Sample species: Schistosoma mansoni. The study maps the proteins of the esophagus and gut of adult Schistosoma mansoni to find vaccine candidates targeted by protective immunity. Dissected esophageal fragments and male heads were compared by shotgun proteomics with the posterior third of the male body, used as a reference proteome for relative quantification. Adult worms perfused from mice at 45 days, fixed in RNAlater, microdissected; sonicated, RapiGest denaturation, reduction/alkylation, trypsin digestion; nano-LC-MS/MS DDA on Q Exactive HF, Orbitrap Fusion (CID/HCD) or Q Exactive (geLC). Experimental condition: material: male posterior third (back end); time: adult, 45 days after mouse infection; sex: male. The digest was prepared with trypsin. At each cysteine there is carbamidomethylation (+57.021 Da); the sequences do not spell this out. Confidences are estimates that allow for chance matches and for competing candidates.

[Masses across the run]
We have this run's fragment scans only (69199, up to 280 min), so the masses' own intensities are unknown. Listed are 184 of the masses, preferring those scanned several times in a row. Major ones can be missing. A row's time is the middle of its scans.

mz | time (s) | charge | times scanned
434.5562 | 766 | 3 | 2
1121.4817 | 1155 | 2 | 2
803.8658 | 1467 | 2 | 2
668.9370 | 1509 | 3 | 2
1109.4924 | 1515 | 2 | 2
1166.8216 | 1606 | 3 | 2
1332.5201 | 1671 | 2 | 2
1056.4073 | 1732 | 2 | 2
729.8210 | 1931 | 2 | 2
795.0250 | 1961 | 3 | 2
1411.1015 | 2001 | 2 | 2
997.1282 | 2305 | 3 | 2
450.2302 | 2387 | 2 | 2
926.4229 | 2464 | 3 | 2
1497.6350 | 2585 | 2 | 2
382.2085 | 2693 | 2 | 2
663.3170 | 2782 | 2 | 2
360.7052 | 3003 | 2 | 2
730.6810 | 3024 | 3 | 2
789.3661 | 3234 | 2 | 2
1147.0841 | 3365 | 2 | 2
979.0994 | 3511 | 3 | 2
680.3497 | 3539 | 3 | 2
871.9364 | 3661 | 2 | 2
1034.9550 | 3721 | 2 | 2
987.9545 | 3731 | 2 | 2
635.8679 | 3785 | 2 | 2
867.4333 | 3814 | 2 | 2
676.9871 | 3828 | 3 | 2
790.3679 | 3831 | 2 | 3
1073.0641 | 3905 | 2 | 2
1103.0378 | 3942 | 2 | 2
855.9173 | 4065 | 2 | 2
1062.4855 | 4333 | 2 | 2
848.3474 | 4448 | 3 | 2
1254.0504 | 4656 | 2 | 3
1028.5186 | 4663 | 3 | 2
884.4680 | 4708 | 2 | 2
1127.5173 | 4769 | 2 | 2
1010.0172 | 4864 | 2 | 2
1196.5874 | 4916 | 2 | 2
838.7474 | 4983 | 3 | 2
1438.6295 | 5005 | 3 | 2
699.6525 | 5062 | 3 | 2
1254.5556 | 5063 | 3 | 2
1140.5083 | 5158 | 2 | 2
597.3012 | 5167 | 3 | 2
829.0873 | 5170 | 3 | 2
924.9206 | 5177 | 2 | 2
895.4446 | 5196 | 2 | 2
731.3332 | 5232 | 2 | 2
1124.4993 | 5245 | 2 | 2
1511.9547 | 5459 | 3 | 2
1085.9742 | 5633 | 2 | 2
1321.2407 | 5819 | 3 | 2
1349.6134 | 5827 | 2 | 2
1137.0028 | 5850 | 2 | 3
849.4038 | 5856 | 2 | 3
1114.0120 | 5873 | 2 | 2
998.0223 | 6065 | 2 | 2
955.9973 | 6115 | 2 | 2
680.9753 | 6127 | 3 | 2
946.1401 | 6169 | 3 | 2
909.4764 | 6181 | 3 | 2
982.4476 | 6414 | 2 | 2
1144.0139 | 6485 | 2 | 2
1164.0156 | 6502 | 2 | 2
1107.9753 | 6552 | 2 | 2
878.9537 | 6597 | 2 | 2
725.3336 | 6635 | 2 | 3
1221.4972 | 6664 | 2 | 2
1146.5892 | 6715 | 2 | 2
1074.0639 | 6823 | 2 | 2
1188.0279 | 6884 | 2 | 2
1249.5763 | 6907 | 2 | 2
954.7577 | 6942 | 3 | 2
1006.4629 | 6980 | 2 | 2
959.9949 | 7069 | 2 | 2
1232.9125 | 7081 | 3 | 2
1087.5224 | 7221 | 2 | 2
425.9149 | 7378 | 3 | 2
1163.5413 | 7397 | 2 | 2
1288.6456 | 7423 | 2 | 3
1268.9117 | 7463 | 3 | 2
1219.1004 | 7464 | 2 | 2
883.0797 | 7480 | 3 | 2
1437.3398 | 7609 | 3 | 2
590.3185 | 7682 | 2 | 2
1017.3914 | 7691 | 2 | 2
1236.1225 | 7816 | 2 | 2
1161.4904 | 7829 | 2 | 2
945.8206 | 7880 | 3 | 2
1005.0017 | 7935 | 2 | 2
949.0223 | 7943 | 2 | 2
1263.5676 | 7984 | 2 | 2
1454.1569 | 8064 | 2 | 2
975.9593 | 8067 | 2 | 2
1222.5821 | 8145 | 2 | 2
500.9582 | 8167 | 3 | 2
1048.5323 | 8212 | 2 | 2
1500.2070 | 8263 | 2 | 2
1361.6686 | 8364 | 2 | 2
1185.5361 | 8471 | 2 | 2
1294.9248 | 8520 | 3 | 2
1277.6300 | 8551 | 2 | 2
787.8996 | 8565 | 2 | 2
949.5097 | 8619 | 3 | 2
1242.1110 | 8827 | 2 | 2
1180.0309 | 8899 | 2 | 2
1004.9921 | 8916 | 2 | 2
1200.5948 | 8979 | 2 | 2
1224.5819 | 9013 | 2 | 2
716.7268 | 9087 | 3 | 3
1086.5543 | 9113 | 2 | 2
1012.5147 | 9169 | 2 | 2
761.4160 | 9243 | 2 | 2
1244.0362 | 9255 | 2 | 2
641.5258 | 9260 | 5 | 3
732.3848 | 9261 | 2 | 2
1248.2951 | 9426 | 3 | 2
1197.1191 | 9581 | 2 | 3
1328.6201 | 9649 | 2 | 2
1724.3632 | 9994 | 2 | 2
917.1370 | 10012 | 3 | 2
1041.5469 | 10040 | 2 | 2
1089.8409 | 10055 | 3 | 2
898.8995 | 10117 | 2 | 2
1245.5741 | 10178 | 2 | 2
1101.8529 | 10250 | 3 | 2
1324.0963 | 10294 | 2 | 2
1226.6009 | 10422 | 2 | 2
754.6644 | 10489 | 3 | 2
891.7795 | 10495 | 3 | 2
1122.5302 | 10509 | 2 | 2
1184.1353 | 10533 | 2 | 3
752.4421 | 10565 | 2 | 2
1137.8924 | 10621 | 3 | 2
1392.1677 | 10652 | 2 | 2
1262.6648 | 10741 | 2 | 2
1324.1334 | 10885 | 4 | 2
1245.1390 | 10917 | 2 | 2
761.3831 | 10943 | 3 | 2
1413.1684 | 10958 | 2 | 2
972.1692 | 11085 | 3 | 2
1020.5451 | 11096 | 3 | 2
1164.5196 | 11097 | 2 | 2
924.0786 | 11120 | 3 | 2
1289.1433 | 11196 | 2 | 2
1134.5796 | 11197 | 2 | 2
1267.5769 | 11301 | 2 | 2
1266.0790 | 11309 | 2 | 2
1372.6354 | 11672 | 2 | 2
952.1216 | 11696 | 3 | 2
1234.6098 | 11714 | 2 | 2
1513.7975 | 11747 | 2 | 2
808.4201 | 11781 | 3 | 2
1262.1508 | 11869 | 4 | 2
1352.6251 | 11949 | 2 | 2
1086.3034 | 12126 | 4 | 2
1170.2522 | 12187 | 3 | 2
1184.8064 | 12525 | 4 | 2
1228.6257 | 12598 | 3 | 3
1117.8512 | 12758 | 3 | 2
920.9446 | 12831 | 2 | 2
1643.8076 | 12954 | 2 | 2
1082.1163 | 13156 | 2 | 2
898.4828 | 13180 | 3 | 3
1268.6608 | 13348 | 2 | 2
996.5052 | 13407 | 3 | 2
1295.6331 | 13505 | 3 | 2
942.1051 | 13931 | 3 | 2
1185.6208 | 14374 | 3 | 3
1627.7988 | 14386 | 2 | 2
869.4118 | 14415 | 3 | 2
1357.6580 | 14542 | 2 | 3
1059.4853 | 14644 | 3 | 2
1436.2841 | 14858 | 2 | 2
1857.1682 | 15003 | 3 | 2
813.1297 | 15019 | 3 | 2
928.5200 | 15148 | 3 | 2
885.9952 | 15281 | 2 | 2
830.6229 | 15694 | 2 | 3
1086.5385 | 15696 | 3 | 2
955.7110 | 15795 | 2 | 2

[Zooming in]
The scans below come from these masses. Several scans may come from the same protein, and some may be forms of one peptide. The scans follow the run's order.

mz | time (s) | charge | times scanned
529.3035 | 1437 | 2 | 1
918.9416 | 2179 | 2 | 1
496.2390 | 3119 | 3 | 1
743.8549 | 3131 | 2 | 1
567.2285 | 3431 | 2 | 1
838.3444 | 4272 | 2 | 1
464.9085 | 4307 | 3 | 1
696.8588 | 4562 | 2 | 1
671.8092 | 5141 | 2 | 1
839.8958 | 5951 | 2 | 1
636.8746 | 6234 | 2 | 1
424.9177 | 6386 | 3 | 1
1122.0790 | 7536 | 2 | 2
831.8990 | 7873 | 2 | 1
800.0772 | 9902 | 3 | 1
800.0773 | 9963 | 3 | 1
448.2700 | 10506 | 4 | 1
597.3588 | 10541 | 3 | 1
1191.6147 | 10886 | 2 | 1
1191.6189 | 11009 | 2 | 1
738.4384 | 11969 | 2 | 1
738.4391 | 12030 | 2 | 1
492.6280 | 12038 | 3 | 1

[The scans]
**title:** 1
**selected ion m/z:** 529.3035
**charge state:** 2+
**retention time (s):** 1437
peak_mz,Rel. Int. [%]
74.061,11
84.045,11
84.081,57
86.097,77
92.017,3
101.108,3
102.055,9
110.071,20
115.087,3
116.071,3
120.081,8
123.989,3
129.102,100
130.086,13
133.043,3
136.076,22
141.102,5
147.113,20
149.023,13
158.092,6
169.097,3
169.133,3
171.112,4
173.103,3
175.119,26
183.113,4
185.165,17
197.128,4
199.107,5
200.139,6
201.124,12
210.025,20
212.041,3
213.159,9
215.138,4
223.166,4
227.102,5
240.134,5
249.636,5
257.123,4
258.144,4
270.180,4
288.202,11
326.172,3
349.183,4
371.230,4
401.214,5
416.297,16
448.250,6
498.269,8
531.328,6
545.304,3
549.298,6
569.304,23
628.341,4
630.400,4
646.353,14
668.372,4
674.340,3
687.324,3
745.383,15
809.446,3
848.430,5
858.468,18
Peak annotations: 84.045 imm E-H2O | 84.081 imm K-NH3 | 86.097 imm L/I | 101.108 imm K | 102.055 imm E | 158.092 y1-NH3 | 175.119 y1 | 183.113 b2-NH3 | 200.139 b2 | 545.304 y4 | 674.340 y5 | 745.383 y6 | 858.468 y7
Ranked matches: {"AKLAEQLER": "98%"}

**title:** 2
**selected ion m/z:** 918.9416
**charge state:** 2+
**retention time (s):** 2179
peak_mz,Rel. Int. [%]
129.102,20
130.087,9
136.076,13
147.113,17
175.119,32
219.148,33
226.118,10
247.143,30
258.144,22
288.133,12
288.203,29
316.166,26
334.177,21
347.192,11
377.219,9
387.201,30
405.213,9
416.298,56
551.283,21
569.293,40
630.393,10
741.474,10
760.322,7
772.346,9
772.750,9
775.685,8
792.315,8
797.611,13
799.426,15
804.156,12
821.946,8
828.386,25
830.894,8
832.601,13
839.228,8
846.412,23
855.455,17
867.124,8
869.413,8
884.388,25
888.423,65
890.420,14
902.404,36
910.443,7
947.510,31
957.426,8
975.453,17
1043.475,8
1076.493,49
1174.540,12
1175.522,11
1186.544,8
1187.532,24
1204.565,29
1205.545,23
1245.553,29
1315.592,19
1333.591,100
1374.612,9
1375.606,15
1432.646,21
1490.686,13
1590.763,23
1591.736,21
Peak annotations: 129.102 y1-H2O | 130.087 y1-NH3 | 147.113 y1 | 219.148 a2 | 247.143 b2 | 258.144 y2-H2O | 316.166 b3-H2O | 334.177 b3 | 347.192 y3 | 377.219 a4 | 387.201 b4-H2O | 405.213 b4 | 772.346 y7-NH3 | 828.386 y8-H2O | 846.412 y8 | 869.413 y16^2 | 910.443 p-NH3^2 | 957.426 y9-H2O | 975.453 y9 | 1076.493 y10 | 1186.544 y11-H2O | 1187.532 y11-NH3 | 1204.565 y11 | 1315.592 y12-H2O | 1333.591 y12 | 1432.646 y13 | 1490.686 b14 | 1590.763 y15
Ranked matches: {"VFSAVEQTEGNRGN(deam)AEK": "70%", "VFSAVEQTEGN(deam)RGNAEK": "25%"}

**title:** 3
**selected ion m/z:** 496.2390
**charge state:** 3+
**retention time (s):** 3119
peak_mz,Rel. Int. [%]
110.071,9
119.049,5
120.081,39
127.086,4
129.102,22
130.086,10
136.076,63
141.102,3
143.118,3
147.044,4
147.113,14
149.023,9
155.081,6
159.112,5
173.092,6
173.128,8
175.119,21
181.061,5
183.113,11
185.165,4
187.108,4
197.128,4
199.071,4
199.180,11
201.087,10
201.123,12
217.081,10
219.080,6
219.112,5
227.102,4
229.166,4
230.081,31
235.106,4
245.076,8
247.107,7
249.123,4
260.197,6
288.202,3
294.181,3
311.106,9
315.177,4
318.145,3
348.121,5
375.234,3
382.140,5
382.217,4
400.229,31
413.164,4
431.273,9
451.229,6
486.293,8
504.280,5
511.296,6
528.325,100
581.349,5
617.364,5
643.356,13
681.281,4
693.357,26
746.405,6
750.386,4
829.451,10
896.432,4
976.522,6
Peak annotations: 120.081 imm F | 129.102 y1-H2O | 130.086 y1-NH3 | 136.076 imm Y | 147.113 y1 | 159.112 int(SV-CO) | 173.092 int(AE-CO) | 187.108 int(SV) | 201.087 int(AE) | 219.080 int(M(ox)A) | 235.106 int(FS) | 247.107 b2-CH4SO | 311.106 b2 | 318.145 b3-CH4SO | 348.121 int(M(ox)AE) | 382.140 b3 | 382.217 int(PQR) | 431.273 y3 | 511.296 y4-NH3 | 528.325 y4 | 643.356 y5 | 829.451 y7 | 976.522 y8
Ranked matches: {"YM(ox)AEFSVDPQRK": "99%"}

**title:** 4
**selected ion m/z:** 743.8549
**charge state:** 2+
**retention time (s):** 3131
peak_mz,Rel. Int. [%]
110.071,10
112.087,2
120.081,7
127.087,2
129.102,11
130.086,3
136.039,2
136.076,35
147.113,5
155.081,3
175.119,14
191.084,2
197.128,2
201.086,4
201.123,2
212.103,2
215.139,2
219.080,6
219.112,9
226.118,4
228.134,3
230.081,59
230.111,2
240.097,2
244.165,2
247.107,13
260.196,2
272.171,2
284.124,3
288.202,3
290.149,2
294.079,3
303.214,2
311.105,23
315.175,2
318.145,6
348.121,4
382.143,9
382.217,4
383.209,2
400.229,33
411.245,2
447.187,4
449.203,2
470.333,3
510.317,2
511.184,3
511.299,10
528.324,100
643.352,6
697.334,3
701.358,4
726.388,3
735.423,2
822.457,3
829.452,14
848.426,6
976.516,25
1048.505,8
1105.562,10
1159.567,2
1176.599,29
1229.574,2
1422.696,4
The same neutral mass as scan 3, at another charge and at about the same time. The peaks in common include scan 3's b2, b3, y1, y4, y5, y7 and y8.
Peak annotations: 112.087 imm R-NH3 | 120.081 imm F | 129.102 y1-H2O | 130.086 y1-NH3 | 136.076 imm Y | 147.113 y1 | 191.084 int(M(ox)A-CO) | 201.086 int(AE) | 219.080 int(M(ox)A) | 226.118 int(PQ) | 247.107 b2-CH4SO | 303.214 y2 | 311.105 b2 | 318.145 b3-CH4SO | 348.121 int(M(ox)AE) | 382.143 b3 | 382.217 int(PQR) | 447.187 b4-CH4SO | 449.203 int(FSVD) | 510.317 y4-H2O | 511.184 b4 | 511.299 y4-NH3 | 528.324 y4 | 643.352 y5 | 829.452 y7 | 976.516 y8 | 1105.562 y9 | 1159.567 y10-NH3 | 1176.599 y10
Ranked matches: {"YM(ox)AEFSVDPQRK": "99%"}

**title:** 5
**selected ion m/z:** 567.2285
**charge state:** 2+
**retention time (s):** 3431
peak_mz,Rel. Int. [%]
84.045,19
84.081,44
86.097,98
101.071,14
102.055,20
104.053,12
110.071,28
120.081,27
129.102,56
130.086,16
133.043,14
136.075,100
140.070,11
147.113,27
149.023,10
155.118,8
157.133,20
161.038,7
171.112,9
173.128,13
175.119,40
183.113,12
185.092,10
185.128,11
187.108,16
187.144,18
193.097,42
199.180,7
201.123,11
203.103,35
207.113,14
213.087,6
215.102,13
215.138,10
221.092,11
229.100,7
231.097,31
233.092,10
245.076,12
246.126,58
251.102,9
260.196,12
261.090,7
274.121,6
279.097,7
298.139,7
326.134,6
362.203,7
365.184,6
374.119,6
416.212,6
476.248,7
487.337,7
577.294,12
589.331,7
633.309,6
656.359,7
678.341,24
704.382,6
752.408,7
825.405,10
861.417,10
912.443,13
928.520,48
Peak annotations: 84.045 imm E-H2O | 84.081 imm K-NH3 | 102.055 imm E | 104.053 imm M | 129.102 y1-H2O | 130.086 y1-NH3 | 136.075 imm Y | 147.113 y1 | 251.102 a2 | 261.090 b2-H2O | 279.097 b2 | 365.184 y3 | 416.212 y4-CH4SO
Ranked matches: {"YDEM(ox)VDAM(ox)K": "90%"}

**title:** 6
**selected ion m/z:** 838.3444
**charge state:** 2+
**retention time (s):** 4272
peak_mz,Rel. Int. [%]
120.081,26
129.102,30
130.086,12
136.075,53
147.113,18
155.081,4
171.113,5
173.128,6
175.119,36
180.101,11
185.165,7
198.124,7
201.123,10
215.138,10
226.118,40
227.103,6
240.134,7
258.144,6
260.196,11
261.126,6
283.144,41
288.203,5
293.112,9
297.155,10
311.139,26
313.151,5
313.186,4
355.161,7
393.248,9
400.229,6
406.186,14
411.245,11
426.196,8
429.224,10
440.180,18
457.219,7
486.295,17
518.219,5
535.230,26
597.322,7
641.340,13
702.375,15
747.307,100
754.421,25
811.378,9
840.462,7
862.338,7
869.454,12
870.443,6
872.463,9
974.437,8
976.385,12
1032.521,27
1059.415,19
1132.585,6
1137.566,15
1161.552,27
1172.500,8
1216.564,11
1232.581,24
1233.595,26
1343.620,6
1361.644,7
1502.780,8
Peak annotations: 120.081 imm F | 136.075 imm Y | 175.119 y1 | 283.144 a2 | 311.139 b2 | 406.186 y3 | 440.180 b3 | 535.230 y4 | 747.307 y6 | 862.338 y7 | 976.385 y8 | 1059.415 y9-CH4SO | 1172.500 y10-CH4SO
Ranked matches: {"FYEIM(ox)NDPDEACR": "99%"}

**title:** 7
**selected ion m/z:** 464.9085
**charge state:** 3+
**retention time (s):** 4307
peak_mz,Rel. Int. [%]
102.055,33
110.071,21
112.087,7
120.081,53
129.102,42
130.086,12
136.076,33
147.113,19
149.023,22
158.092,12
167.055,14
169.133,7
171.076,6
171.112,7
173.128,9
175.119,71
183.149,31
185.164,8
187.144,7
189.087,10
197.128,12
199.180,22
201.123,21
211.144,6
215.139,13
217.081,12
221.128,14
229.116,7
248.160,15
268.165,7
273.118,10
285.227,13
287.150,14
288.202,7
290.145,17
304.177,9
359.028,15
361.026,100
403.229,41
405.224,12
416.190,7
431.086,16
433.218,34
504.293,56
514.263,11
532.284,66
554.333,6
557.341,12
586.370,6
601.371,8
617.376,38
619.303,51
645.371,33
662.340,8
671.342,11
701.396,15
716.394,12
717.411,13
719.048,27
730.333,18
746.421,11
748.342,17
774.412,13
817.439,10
Peak annotations: 102.055 imm E | 112.087 imm R-NH3 | 120.081 imm F | 158.092 y1-NH3 | 175.119 y1 | 273.118 y2-NH3 | 287.150 b2-NH3 | 290.145 y2 | 304.177 b2 | 403.229 y3 | 405.224 a3 | 416.190 b3-NH3 | 433.218 b3 | 504.293 a4 | 514.263 y4-H2O | 532.284 b4 | 617.376 a5 | 619.303 y5 | 645.371 b5 | 730.333 y6-H2O | 746.421 a6 | 748.342 y6 | 774.412 b6
Ranked matches: {"FREVLESELDR": "99%"}

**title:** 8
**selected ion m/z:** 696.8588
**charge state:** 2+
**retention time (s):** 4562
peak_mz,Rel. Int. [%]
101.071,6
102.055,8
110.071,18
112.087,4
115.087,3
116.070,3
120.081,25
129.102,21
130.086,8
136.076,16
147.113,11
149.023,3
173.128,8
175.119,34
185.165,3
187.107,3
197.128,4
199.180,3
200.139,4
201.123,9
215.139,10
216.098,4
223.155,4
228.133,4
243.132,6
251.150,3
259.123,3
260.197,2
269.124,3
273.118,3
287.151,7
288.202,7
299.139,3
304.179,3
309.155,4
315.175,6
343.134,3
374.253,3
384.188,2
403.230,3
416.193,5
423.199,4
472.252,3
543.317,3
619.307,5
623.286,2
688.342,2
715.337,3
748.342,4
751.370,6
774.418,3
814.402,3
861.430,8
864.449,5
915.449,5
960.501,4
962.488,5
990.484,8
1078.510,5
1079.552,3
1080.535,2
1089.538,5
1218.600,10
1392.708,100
The same neutral mass as scan 7, at another charge, but 4 min later. Recurring here: scan 7's b2, b6, y1, y3, y5 and y6.
Peak annotations: 102.055 imm E | 112.087 imm R-NH3 | 120.081 imm F | 175.119 y1 | 273.118 y2-NH3 | 287.151 b2-NH3 | 304.179 b2 | 403.230 y3 | 416.193 b3-NH3 | 619.307 y5 | 688.342 p-NH3^2 | 748.342 y6 | 774.418 b6 | 861.430 b7 | 960.501 y8 | 962.488 a8 | 990.484 b8 | 1089.538 y9 | 1218.600 b10 | 1392.708 p
Ranked matches: {"FREVLESELDR": "99%"}

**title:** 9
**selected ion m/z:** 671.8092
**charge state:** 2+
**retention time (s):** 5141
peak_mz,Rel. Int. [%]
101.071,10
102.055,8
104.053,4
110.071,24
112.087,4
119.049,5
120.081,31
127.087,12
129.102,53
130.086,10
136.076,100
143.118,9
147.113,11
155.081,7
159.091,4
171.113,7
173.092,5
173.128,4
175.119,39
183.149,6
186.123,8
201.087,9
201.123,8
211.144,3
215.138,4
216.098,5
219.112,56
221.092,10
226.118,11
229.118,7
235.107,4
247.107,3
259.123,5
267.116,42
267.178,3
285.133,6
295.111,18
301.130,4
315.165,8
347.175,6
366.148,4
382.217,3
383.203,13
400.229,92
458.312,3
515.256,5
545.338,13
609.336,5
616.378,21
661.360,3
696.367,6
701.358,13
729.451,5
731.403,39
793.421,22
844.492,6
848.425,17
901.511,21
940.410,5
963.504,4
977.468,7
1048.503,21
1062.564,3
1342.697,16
Peak annotations: 101.071 imm Q | 102.055 imm E | 104.053 imm M | 112.087 imm R-NH3 | 120.081 imm F | 136.076 imm Y | 173.092 int(AE-CO) | 175.119 y1 | 201.087 int(AE) | 226.118 int(PQ) | 235.107 int(FS) | 267.116 a2 | 295.111 b2 | 366.148 b3 | 382.217 y3-H2O | 383.203 y3-NH3 | 400.229 y3 | 515.256 y4 | 701.358 y6 | 848.425 y7 | 977.468 y8 | 1048.503 y9
Ranked matches: {"YMAEFSVDPQR": "99%"}

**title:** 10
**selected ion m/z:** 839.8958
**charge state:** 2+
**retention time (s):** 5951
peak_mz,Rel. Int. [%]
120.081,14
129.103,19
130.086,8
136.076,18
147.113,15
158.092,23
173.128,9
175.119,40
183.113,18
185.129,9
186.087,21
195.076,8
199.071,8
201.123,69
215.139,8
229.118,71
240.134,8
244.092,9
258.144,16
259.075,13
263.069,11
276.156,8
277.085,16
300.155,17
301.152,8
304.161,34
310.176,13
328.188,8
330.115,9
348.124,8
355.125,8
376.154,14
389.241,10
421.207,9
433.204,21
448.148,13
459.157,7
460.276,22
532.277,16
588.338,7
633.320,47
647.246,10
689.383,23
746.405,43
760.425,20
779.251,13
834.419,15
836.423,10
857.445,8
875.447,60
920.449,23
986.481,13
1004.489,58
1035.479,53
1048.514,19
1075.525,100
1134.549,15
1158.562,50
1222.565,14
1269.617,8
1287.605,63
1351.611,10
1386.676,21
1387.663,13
Peak annotations: 158.092 y1-NH3 | 175.119 y1 | 201.123 a2 | 215.139 int(LT) | 229.118 b2 | 259.075 int(EM(ox)-H2O) | 277.085 int(EM(ox)) | 304.161 y2 | 310.176 b3-H2O | 328.188 b3 | 348.124 int(EM(ox)A) | 376.154 int(VEM(ox)) | 433.204 y3 | 532.277 y4 | 633.320 y5 | 746.405 y6 | 875.447 y7 | 986.481 y8-H2O | 1004.489 y8 | 1075.525 y9 | 1158.562 y10-CH4SO | 1222.565 y10 | 1287.605 y11-CH4SO | 1351.611 y11 | 1386.676 y12-CH4SO
Ranked matches: {"EVVEM(ox)AEELTVEER": "99%"}

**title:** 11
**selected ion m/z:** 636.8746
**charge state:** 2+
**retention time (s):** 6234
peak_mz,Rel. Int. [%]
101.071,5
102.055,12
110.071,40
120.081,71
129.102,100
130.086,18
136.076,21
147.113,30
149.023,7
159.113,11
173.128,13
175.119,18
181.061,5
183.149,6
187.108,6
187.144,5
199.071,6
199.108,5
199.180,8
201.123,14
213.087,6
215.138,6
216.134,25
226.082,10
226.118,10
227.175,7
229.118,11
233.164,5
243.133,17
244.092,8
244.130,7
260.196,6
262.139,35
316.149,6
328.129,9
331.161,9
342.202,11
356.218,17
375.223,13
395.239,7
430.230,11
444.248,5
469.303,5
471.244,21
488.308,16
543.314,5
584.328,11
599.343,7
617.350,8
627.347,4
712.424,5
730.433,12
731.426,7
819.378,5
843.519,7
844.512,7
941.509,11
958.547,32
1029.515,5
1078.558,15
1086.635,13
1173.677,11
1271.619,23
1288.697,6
Peak annotations: 102.055 imm E | 129.102 y1-H2O | 130.086 y1-NH3 | 147.113 y1 | 159.113 a2 | 187.108 b2 | 244.130 y2-H2O | 262.139 y2 | 331.161 int(SKD) | 342.202 int(DIL) | 356.218 int(ILE) | 375.223 y3 | 430.230 b4 | 444.248 int(SKDI) | 469.303 int(ILEL) | 471.244 int(DILE) | 488.308 y4 | 543.314 b5 | 599.343 y5-H2O | 617.350 y5 | 712.424 y6-H2O | 730.433 y6 | 843.519 y7 | 958.547 y8 | 1086.635 y9 | 1173.677 y10
Ranked matches: {"VSKDILELIDK": "99%"}

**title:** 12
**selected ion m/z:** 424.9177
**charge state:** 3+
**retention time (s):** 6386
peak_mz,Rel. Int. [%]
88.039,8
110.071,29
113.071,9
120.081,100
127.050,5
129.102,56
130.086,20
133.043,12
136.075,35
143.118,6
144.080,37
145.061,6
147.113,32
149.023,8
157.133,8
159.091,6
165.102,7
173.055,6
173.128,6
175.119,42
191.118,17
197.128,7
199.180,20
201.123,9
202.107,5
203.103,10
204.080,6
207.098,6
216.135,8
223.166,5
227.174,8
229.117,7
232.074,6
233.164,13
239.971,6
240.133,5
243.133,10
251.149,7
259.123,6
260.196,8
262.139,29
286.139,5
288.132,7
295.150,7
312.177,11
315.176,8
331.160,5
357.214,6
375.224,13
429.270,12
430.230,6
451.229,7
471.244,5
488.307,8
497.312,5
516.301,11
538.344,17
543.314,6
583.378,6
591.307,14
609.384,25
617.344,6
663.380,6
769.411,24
The same neutral mass as scan 11, at another charge, but 3 min later. The peaks in common include scan 11's b4, b5, y1, y2, y3, y4 and y5.
Peak annotations: 88.039 imm D | 129.102 y1-H2O | 130.086 y1-NH3 | 147.113 y1 | 262.139 y2 | 357.214 y3-H2O | 375.224 y3 | 430.230 b4 | 488.307 y4 | 543.314 b5 | 617.344 y5
Ranked matches: {"VSKDILELIDK": "99%"}

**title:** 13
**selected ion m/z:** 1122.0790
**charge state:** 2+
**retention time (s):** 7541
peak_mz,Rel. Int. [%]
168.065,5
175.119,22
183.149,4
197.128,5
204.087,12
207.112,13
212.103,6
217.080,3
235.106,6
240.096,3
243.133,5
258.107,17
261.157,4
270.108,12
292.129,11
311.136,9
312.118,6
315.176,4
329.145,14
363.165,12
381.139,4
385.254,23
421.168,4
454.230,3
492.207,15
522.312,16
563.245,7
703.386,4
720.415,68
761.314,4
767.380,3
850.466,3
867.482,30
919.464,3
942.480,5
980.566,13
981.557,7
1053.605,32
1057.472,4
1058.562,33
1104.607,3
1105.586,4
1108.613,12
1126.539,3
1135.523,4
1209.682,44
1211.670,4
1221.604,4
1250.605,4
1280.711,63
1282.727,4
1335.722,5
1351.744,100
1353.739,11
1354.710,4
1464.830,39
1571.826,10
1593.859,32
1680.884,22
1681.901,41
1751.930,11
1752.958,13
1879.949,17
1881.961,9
Peak annotations: 175.119 y1 | 207.112 a2 | 217.080 int(SE) | 235.106 b2 | 240.096 int(QE-H2O) | 243.133 int(EI) | 258.107 int(QE) | 261.157 int(LF) | 292.129 int(YQ) | 311.136 int(QEA-H2O) | 329.145 int(QEA) | 363.165 b3 | 385.254 y3 | 421.168 int(YQE) | 492.207 b4 | 522.312 y4 | 563.245 b5 | 703.386 y6-NH3 | 720.415 y6 | 761.314 b7-H2O | 850.466 y7-NH3 | 867.482 y7 | 980.566 y8 | 1108.613 y9 | 1135.523 b11 | 1209.682 y10 | 1280.711 y11 | 1351.744 y12 | 1464.830 y13 | 1593.859 y14 | 1680.884 y15 | 1681.901 y15 M+1 | 1751.930 y16
Ranked matches: {"AYQEASEIAATQLFPTHPIR": "99%"}

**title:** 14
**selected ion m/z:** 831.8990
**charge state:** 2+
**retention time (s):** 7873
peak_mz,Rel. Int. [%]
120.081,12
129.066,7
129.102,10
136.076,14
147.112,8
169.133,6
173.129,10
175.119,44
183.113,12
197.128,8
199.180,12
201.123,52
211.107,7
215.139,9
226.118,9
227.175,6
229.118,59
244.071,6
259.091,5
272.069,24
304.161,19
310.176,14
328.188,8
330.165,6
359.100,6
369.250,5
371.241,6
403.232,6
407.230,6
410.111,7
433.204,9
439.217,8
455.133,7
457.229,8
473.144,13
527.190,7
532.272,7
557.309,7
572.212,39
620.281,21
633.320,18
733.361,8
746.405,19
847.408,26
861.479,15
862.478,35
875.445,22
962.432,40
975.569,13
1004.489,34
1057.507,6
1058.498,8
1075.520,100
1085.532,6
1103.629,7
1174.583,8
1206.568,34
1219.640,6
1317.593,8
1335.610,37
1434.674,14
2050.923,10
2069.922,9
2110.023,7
Compared with scan 10, the neutral mass is about 15.99 Da lighter. Shared peaks include scan 10's y2, y3, y4, y5, y6, y7, y8 and y9. Shifted by that mass: scan 10's y10 to 1206.568, y11 to 1335.610.
Peak annotations: 175.119 y1 | 197.128 int(LT-H2O) | 201.123 a2 | 211.107 b2-H2O | 215.139 int(LT) | 229.118 b2 | 259.091 int(EE) | 304.161 y2 | 310.176 b3-H2O | 328.188 b3 | 330.165 int(TVE) | 433.204 y3 | 439.217 b4-H2O | 457.229 b4 | 532.272 y4 | 633.320 y5 | 746.405 y6 | 875.445 y7 | 1004.489 y8 | 1057.507 y9-H2O | 1058.498 y9-NH3 | 1075.520 y9 | 1206.568 y10 | 1317.593 y11-H2O | 1335.610 y11 | 1434.674 y12
Ranked matches: {"EVVEMAEELTVEER": "99%"}

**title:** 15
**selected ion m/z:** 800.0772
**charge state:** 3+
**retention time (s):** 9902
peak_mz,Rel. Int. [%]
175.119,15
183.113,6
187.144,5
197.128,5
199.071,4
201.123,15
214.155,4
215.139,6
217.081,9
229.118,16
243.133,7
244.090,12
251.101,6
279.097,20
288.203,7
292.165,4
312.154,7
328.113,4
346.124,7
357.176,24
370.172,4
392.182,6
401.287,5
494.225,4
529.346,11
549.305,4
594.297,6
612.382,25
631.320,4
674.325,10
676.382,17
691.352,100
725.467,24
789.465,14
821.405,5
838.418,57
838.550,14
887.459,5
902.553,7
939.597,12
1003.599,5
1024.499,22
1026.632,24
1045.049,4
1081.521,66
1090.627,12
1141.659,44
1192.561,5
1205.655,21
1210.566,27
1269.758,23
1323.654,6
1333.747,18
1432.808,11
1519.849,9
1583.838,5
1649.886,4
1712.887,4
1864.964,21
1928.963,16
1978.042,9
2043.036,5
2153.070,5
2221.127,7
Peak annotations: 175.119 y1 | 201.123 a2 | 229.118 b2 | 288.203 y2 | 328.113 int(SEE-H2O) | 346.124 int(SEE) | 357.176 b3 | 401.287 y3 | 494.225 int(SYKD) | 529.346 y4 | 612.382 y5-CH4SO | 676.382 y5 | 725.467 y6-CH4SO | 789.465 y6 | 838.550 y7-CH4SO | 902.553 y7 | 939.597 y8-CH4SO | 1003.599 y8 | 1026.632 y9-CH4SO | 1090.627 y9 | 1141.659 y10-CH4SO | 1205.655 y10 | 1269.758 y11-CH4SO | 1333.747 y11 | 1432.808 y12-CH4SO | 1519.849 y13-CH4SO | 1583.838 y13 | 1712.887 y14 | 1864.964 y16-CH4SO | 1928.963 y16 | 1978.042 y17-CH4SO | 2153.070 y18-NH3 | 2221.127 y19-CH4SO
Ranked matches: {"LDQLSEESYKDSTLIM(ox)QLLR": "99%"}

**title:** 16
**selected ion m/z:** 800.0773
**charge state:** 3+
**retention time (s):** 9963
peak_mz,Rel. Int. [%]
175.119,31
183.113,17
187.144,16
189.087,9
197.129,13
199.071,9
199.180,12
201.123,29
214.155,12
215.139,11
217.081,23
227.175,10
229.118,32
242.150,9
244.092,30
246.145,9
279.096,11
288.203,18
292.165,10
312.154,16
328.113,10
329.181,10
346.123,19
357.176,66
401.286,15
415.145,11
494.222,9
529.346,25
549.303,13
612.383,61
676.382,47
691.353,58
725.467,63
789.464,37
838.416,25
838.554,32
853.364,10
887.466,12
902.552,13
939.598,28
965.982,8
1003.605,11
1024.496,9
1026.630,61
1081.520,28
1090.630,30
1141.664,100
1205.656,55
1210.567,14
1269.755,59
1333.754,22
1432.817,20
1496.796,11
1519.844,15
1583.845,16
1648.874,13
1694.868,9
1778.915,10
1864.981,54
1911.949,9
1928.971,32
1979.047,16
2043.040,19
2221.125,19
The same precursor as scan 15. The peaks in common include scan 15's y6, y7, y8, y9, y10, y11, y13 and y16.
Peak annotations: 175.119 y1 | 201.123 a2 | 229.118 b2 | 288.203 y2 | 328.113 int(SEE-H2O) | 329.181 a3 | 346.123 int(SEE) | 357.176 b3 | 401.286 y3 | 494.222 int(SYKD) | 529.346 y4 | 612.383 y5-CH4SO | 676.382 y5 | 725.467 y6-CH4SO | 789.464 y6 | 838.554 y7-CH4SO | 902.552 y7 | 939.598 y8-CH4SO | 1003.605 y8 | 1026.630 y9-CH4SO | 1090.630 y9 | 1141.664 y10-CH4SO | 1205.656 y10 | 1269.755 y11-CH4SO | 1333.754 y11 | 1432.817 y12-CH4SO | 1519.844 y13-CH4SO | 1583.845 y13 | 1694.868 y14-H2O | 1911.949 y16-NH3 | 1928.971 y16 | 2221.125 y19-CH4SO
Ranked matches: {"LDQLSEESYKDSTLIM(ox)QLLR": "99%"}

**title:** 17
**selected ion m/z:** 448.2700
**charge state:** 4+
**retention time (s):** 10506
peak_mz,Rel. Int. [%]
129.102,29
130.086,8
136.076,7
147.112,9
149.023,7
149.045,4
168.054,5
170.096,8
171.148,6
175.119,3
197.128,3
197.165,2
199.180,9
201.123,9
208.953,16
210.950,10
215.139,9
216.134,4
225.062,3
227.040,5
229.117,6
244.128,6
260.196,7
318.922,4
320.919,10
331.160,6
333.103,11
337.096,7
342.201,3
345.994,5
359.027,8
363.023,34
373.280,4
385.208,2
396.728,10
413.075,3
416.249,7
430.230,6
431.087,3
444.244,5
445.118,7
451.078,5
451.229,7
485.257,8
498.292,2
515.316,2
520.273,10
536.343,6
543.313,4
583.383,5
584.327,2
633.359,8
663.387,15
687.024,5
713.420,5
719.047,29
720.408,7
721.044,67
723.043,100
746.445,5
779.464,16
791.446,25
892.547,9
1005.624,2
Compared with scan 11, this peptide measures about 517.32 Da heavier. Recurring here: that scan's b4, b5 and y1. Moved by the same mass: that scan's y2 to 779.464 (y6 here), y3 to 892.547 (y7 here), y4 to 1005.624 (y8 here).
Peak annotations: 129.102 y1-H2O | 130.086 y1-NH3 | 136.076 imm Y | 147.112 y1 | 260.196 y2 | 373.280 y3 | 430.230 b4 | 515.316 a5 | 536.343 y4 | 543.313 b5 | 779.464 y6 | 892.547 y7 | 1005.624 y8
Ranked matches: {"VSKDILELIDKYLIK": "90%"}

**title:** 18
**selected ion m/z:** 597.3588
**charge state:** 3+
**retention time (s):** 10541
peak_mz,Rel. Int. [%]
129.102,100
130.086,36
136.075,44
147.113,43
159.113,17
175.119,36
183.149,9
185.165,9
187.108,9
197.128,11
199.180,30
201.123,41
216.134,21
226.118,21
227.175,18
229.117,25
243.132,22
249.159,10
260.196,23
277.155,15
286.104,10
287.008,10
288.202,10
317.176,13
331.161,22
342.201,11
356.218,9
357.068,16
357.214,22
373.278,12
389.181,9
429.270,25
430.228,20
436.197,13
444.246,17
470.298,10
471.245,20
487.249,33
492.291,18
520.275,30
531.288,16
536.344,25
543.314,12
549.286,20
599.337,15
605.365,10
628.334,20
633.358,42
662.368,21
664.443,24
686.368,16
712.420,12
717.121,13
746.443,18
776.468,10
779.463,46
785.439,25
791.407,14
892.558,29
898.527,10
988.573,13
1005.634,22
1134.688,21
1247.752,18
The same neutral mass as scan 17, at another charge. Shared peaks include that scan's b5, y1, y2, y3, y4, y6, y7 and y8.
Peak annotations: 129.102 y1-H2O | 130.086 y1-NH3 | 136.075 imm Y | 147.113 y1 | 159.113 a2 | 187.108 b2 | 260.196 y2 | 331.161 int(SKD) | 342.201 int(DIL) | 356.218 int(ILE) | 357.214 int(KDI) | 373.278 y3 | 430.228 b4 | 444.246 int(SKDI) | 470.298 int(KDIL) | 471.245 int(DILE) | 520.275 int(IDKY) | 536.344 y4 | 543.314 b5 | 664.443 y5 | 779.463 y6 | 785.439 b7 | 892.558 y7 | 898.527 b8 | 1005.634 y8 | 1134.688 y9 | 1247.752 y10
Ranked matches: {"VSKDILELIDKYLIK": "99%"}

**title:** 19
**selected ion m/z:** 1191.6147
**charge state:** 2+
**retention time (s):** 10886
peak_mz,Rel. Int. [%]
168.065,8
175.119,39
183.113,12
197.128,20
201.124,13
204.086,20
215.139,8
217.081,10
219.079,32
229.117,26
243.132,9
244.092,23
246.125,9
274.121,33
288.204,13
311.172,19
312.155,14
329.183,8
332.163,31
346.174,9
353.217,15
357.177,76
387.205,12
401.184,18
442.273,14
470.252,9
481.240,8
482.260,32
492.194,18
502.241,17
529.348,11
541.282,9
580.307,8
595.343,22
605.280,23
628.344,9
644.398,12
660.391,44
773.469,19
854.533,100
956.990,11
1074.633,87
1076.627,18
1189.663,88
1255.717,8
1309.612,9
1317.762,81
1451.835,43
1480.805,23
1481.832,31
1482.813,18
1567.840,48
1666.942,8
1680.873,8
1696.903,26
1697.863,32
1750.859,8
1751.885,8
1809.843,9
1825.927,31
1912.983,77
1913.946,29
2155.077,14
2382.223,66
Compared with scan 15, this peptide measures about 15.99 Da lighter. The peaks in common include scan 15's b2, b3, y1, y2 and y4. Shifted by that mass: scan 15's y5 to 660.391, y6 to 773.469, y9 to 1074.633, y10 to 1189.663, y11 to 1317.762.
Peak annotations: 175.119 y1 | 197.128 int(TL-H2O) | 201.124 a2 | 215.139 int(TL) | 217.081 int(SE) | 229.117 b2 | 244.092 int(DQ) | 288.204 y2 | 329.183 a3 | 357.177 b3 | 470.252 b4 | 529.348 y4 | 595.343 y10^2 | 660.391 y5 | 773.469 y6 | 956.990 y16^2 | 1074.633 y9 | 1189.663 y10 | 1317.762 y11 | 1480.805 y12 | 1567.840 y13 | 1696.903 y14 | 1825.927 y15 | 1912.983 y16 | 2382.223 p
Ranked matches: {"LDQLSEESYKDSTLIMQLLR": "99%"}

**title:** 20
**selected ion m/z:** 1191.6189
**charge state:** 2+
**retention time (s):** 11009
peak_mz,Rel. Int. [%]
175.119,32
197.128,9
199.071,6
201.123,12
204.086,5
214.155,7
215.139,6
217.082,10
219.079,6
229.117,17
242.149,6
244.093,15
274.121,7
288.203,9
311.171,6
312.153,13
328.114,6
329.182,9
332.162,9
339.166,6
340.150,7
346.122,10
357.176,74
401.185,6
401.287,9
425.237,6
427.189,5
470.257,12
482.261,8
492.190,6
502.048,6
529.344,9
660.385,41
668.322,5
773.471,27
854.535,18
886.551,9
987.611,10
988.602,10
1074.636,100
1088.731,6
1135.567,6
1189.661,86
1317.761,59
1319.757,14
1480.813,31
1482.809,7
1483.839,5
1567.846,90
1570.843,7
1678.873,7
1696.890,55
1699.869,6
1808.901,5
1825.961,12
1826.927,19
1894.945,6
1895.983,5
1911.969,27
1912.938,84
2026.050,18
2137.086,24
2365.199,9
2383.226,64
The same precursor as scan 19, but 2 min later. The peaks in common include scan 19's y5, y6, y9, y10, y11, y12, y13 and y14.
Peak annotations: 175.119 y1 | 197.128 int(TL-H2O) | 199.071 int(SE-H2O) | 201.123 a2 | 214.155 int(QL-CO) | 215.139 int(TL) | 217.082 int(SE) | 229.117 b2 | 242.149 int(QL) | 244.093 int(DQ) | 288.203 y2 | 328.114 int(SEE-H2O) | 329.182 a3 | 339.166 b3-H2O | 340.150 b3-NH3 | 346.122 int(SEE) | 357.176 b3 | 401.287 y3 | 470.257 b4 | 529.344 y4 | 660.385 y5 | 668.322 b6-H2O | 773.471 y6 | 886.551 y7 | 987.611 y8 | 1074.636 y9 | 1189.661 y10 | 1317.761 y11 | 1480.813 y12 | 1567.846 y13 | 1678.873 y14-H2O | 1696.890 y14 | 1808.901 y15-NH3 | 1894.945 y16-H2O | 2026.050 y17 | 2137.086 y18-NH3
Ranked matches: {"LDQLSEESYKDSTLIMQLLR": "99%"}

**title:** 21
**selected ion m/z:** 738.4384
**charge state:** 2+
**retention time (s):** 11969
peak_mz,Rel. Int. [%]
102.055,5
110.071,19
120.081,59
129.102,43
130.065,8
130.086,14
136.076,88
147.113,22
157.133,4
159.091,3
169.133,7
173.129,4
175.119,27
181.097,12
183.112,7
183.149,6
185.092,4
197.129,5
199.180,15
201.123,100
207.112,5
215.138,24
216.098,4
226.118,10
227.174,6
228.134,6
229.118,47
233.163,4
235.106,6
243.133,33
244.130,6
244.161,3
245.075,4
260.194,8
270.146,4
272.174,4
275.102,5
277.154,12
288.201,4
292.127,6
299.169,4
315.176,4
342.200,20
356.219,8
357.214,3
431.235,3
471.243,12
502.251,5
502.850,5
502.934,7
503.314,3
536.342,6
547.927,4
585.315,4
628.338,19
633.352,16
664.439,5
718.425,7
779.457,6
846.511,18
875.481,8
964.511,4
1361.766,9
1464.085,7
Relative to scan 17, this peptide measures about 314.19 Da lighter. Shared peaks include that scan's y1, y2, y4 and y6. Moved by the same mass: that scan's b5 to 229.118 (b2 here).
Peak annotations: 102.055 imm E | 129.102 y1-H2O | 130.086 y1-NH3 | 136.076 imm Y | 147.113 y1 | 201.123 a2 | 229.118 b2 | 260.194 y2 | 342.200 b3 | 356.219 int(ILE) | 357.214 int(IDK) | 471.243 b4 | 503.314 y8^2 | 536.342 y4 | 664.439 y5 | 779.457 y6
Ranked matches: {"DILELIDKYLIK": "99%"}

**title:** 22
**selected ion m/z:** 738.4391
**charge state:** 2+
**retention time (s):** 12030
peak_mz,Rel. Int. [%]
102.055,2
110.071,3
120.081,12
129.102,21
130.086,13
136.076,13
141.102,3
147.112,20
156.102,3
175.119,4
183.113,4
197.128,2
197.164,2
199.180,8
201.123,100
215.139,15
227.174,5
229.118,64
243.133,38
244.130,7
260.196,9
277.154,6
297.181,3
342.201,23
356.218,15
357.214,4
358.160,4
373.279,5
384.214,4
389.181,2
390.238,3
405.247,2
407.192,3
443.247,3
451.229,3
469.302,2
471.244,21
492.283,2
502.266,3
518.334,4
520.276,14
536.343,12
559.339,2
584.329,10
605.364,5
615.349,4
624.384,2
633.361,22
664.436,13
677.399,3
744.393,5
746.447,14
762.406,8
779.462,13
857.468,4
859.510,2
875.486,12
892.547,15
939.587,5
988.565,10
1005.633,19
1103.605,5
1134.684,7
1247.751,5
Same precursor as scan 21. Shared peaks include scan 21's b2, b3, b4, y1, y2, y4, y5 and y6.
Peak annotations: 102.055 imm E | 129.102 y1-H2O | 130.086 y1-NH3 | 136.076 imm Y | 147.112 y1 | 199.180 int(IL-CO) | 201.123 a2 | 215.139 int(LE-CO) | 227.174 int(IL) | 229.118 b2 | 243.133 int(LE) | 244.130 int(DK) | 260.196 y2 | 277.154 int(YL) | 342.201 b3 | 356.218 int(ILE) | 357.214 int(IDK) | 373.279 y3 | 390.238 y6^2 | 405.247 int(KYL) | 407.192 int(DKY) | 443.247 a4 | 469.302 int(ILEL) | 471.244 b4 | 518.334 y4-H2O | 520.276 int(IDKY) | 536.343 y4 | 584.329 b5 | 624.384 y10^2 | 664.436 y5 | 779.462 y6 | 892.547 y7 | 1005.633 y8 | 1103.605 b9 | 1134.684 y9 | 1247.751 y10
Ranked matches: {"DILELIDKYLIK": "99%"}

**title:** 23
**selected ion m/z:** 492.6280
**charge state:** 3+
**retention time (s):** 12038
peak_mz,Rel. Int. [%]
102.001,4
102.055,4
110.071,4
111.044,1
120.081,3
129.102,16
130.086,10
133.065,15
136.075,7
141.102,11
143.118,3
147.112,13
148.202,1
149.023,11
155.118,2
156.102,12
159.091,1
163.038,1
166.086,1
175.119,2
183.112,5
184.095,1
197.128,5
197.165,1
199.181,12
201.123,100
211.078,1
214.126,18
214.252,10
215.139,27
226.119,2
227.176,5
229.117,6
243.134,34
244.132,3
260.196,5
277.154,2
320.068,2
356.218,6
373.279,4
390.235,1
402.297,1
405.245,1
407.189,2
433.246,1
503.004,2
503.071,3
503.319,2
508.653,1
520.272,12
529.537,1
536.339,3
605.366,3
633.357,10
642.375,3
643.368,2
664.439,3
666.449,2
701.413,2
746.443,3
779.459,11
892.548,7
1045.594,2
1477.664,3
Same neutral mass as scan 21, at another charge. Recurring here: that scan's b2, y1, y2, y4, y5, y6 and y8^2.
Peak annotations: 102.055 imm E | 129.102 y1-H2O | 130.086 y1-NH3 | 136.075 imm Y | 147.112 y1 | 201.123 a2 | 229.117 b2 | 260.196 y2 | 356.218 int(ILE) | 373.279 y3 | 390.235 y6^2 | 405.245 int(KYL) | 407.189 int(DKY) | 503.319 y8^2 | 520.272 int(IDKY) | 536.339 y4 | 664.439 y5 | 779.459 y6 | 892.548 y7
Ranked matches: {"DILELIDKYLIK": "99%"}

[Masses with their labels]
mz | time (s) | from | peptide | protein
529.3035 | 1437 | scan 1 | AKLAEQLER | 14-3-3 epsilon (Q9U491)
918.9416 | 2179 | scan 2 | VFSAVEQTEGNRGN(deam)AEK (site uncertain) | 14-3-3 epsilon (Q9U491)
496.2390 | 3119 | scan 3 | YM(ox)AEFSVDPQRK | 14-3-3 epsilon (Q9U491)
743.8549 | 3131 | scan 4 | YM(ox)AEFSVDPQRK | 14-3-3 epsilon (Q9U491)
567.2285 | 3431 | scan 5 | YDEM(ox)VDAM(ox)K | 14-3-3 epsilon (Q9U491)
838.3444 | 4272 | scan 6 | FYEIM(ox)NDPDEACR | 14-3-3 epsilon (Q9U491)
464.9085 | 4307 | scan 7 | FREVLESELDR | 14-3-3 epsilon (Q9U491)
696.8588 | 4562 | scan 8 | FREVLESELDR | 14-3-3 epsilon (Q9U491)
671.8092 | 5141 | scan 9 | YMAEFSVDPQR | 14-3-3 epsilon (Q9U491)
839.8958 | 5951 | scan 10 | EVVEM(ox)AEELTVEER | 14-3-3 epsilon (Q9U491)
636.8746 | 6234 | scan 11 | VSKDILELIDK | 14-3-3 epsilon (Q9U491)
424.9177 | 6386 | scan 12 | VSKDILELIDK | 14-3-3 epsilon (Q9U491)
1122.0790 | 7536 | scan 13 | AYQEASEIAATQLFPTHPIR | 14-3-3 epsilon (Q9U491)
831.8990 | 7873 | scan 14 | EVVEMAEELTVEER | 14-3-3 epsilon (Q9U491)
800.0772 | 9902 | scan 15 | LDQLSEESYKDSTLIM(ox)QLLR | 14-3-3 epsilon (Q9U491)
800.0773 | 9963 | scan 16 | LDQLSEESYKDSTLIM(ox)QLLR | 14-3-3 epsilon (Q9U491)
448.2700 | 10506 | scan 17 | VSKDILELIDKYLIK | 14-3-3 epsilon (Q9U491)
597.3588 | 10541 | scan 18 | VSKDILELIDKYLIK | 14-3-3 epsilon (Q9U491)
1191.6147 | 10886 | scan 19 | LDQLSEESYKDSTLIMQLLR | 14-3-3 epsilon (Q9U491)
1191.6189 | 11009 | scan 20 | LDQLSEESYKDSTLIMQLLR | 14-3-3 epsilon (Q9U491)
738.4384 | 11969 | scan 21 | DILELIDKYLIK | 14-3-3 epsilon (Q9U491)
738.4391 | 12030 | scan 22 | DILELIDKYLIK | 14-3-3 epsilon (Q9U491)
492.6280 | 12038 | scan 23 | DILELIDKYLIK | 14-3-3 epsilon (Q9U491)

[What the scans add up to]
- Scans 1, 2, 3, 4, 5, 6, 7, 8, 9, 10, 11, 12, 13, 14, 15, 16, 17, 18, 19, 20, 21, 22 and 23: 13 peptides of 14-3-3 epsilon (Q9U491). These scans cover residues 11-42, 62-78, 85-110, 131-142, 151-170, 181-193 and 206-225 of its 249 residues.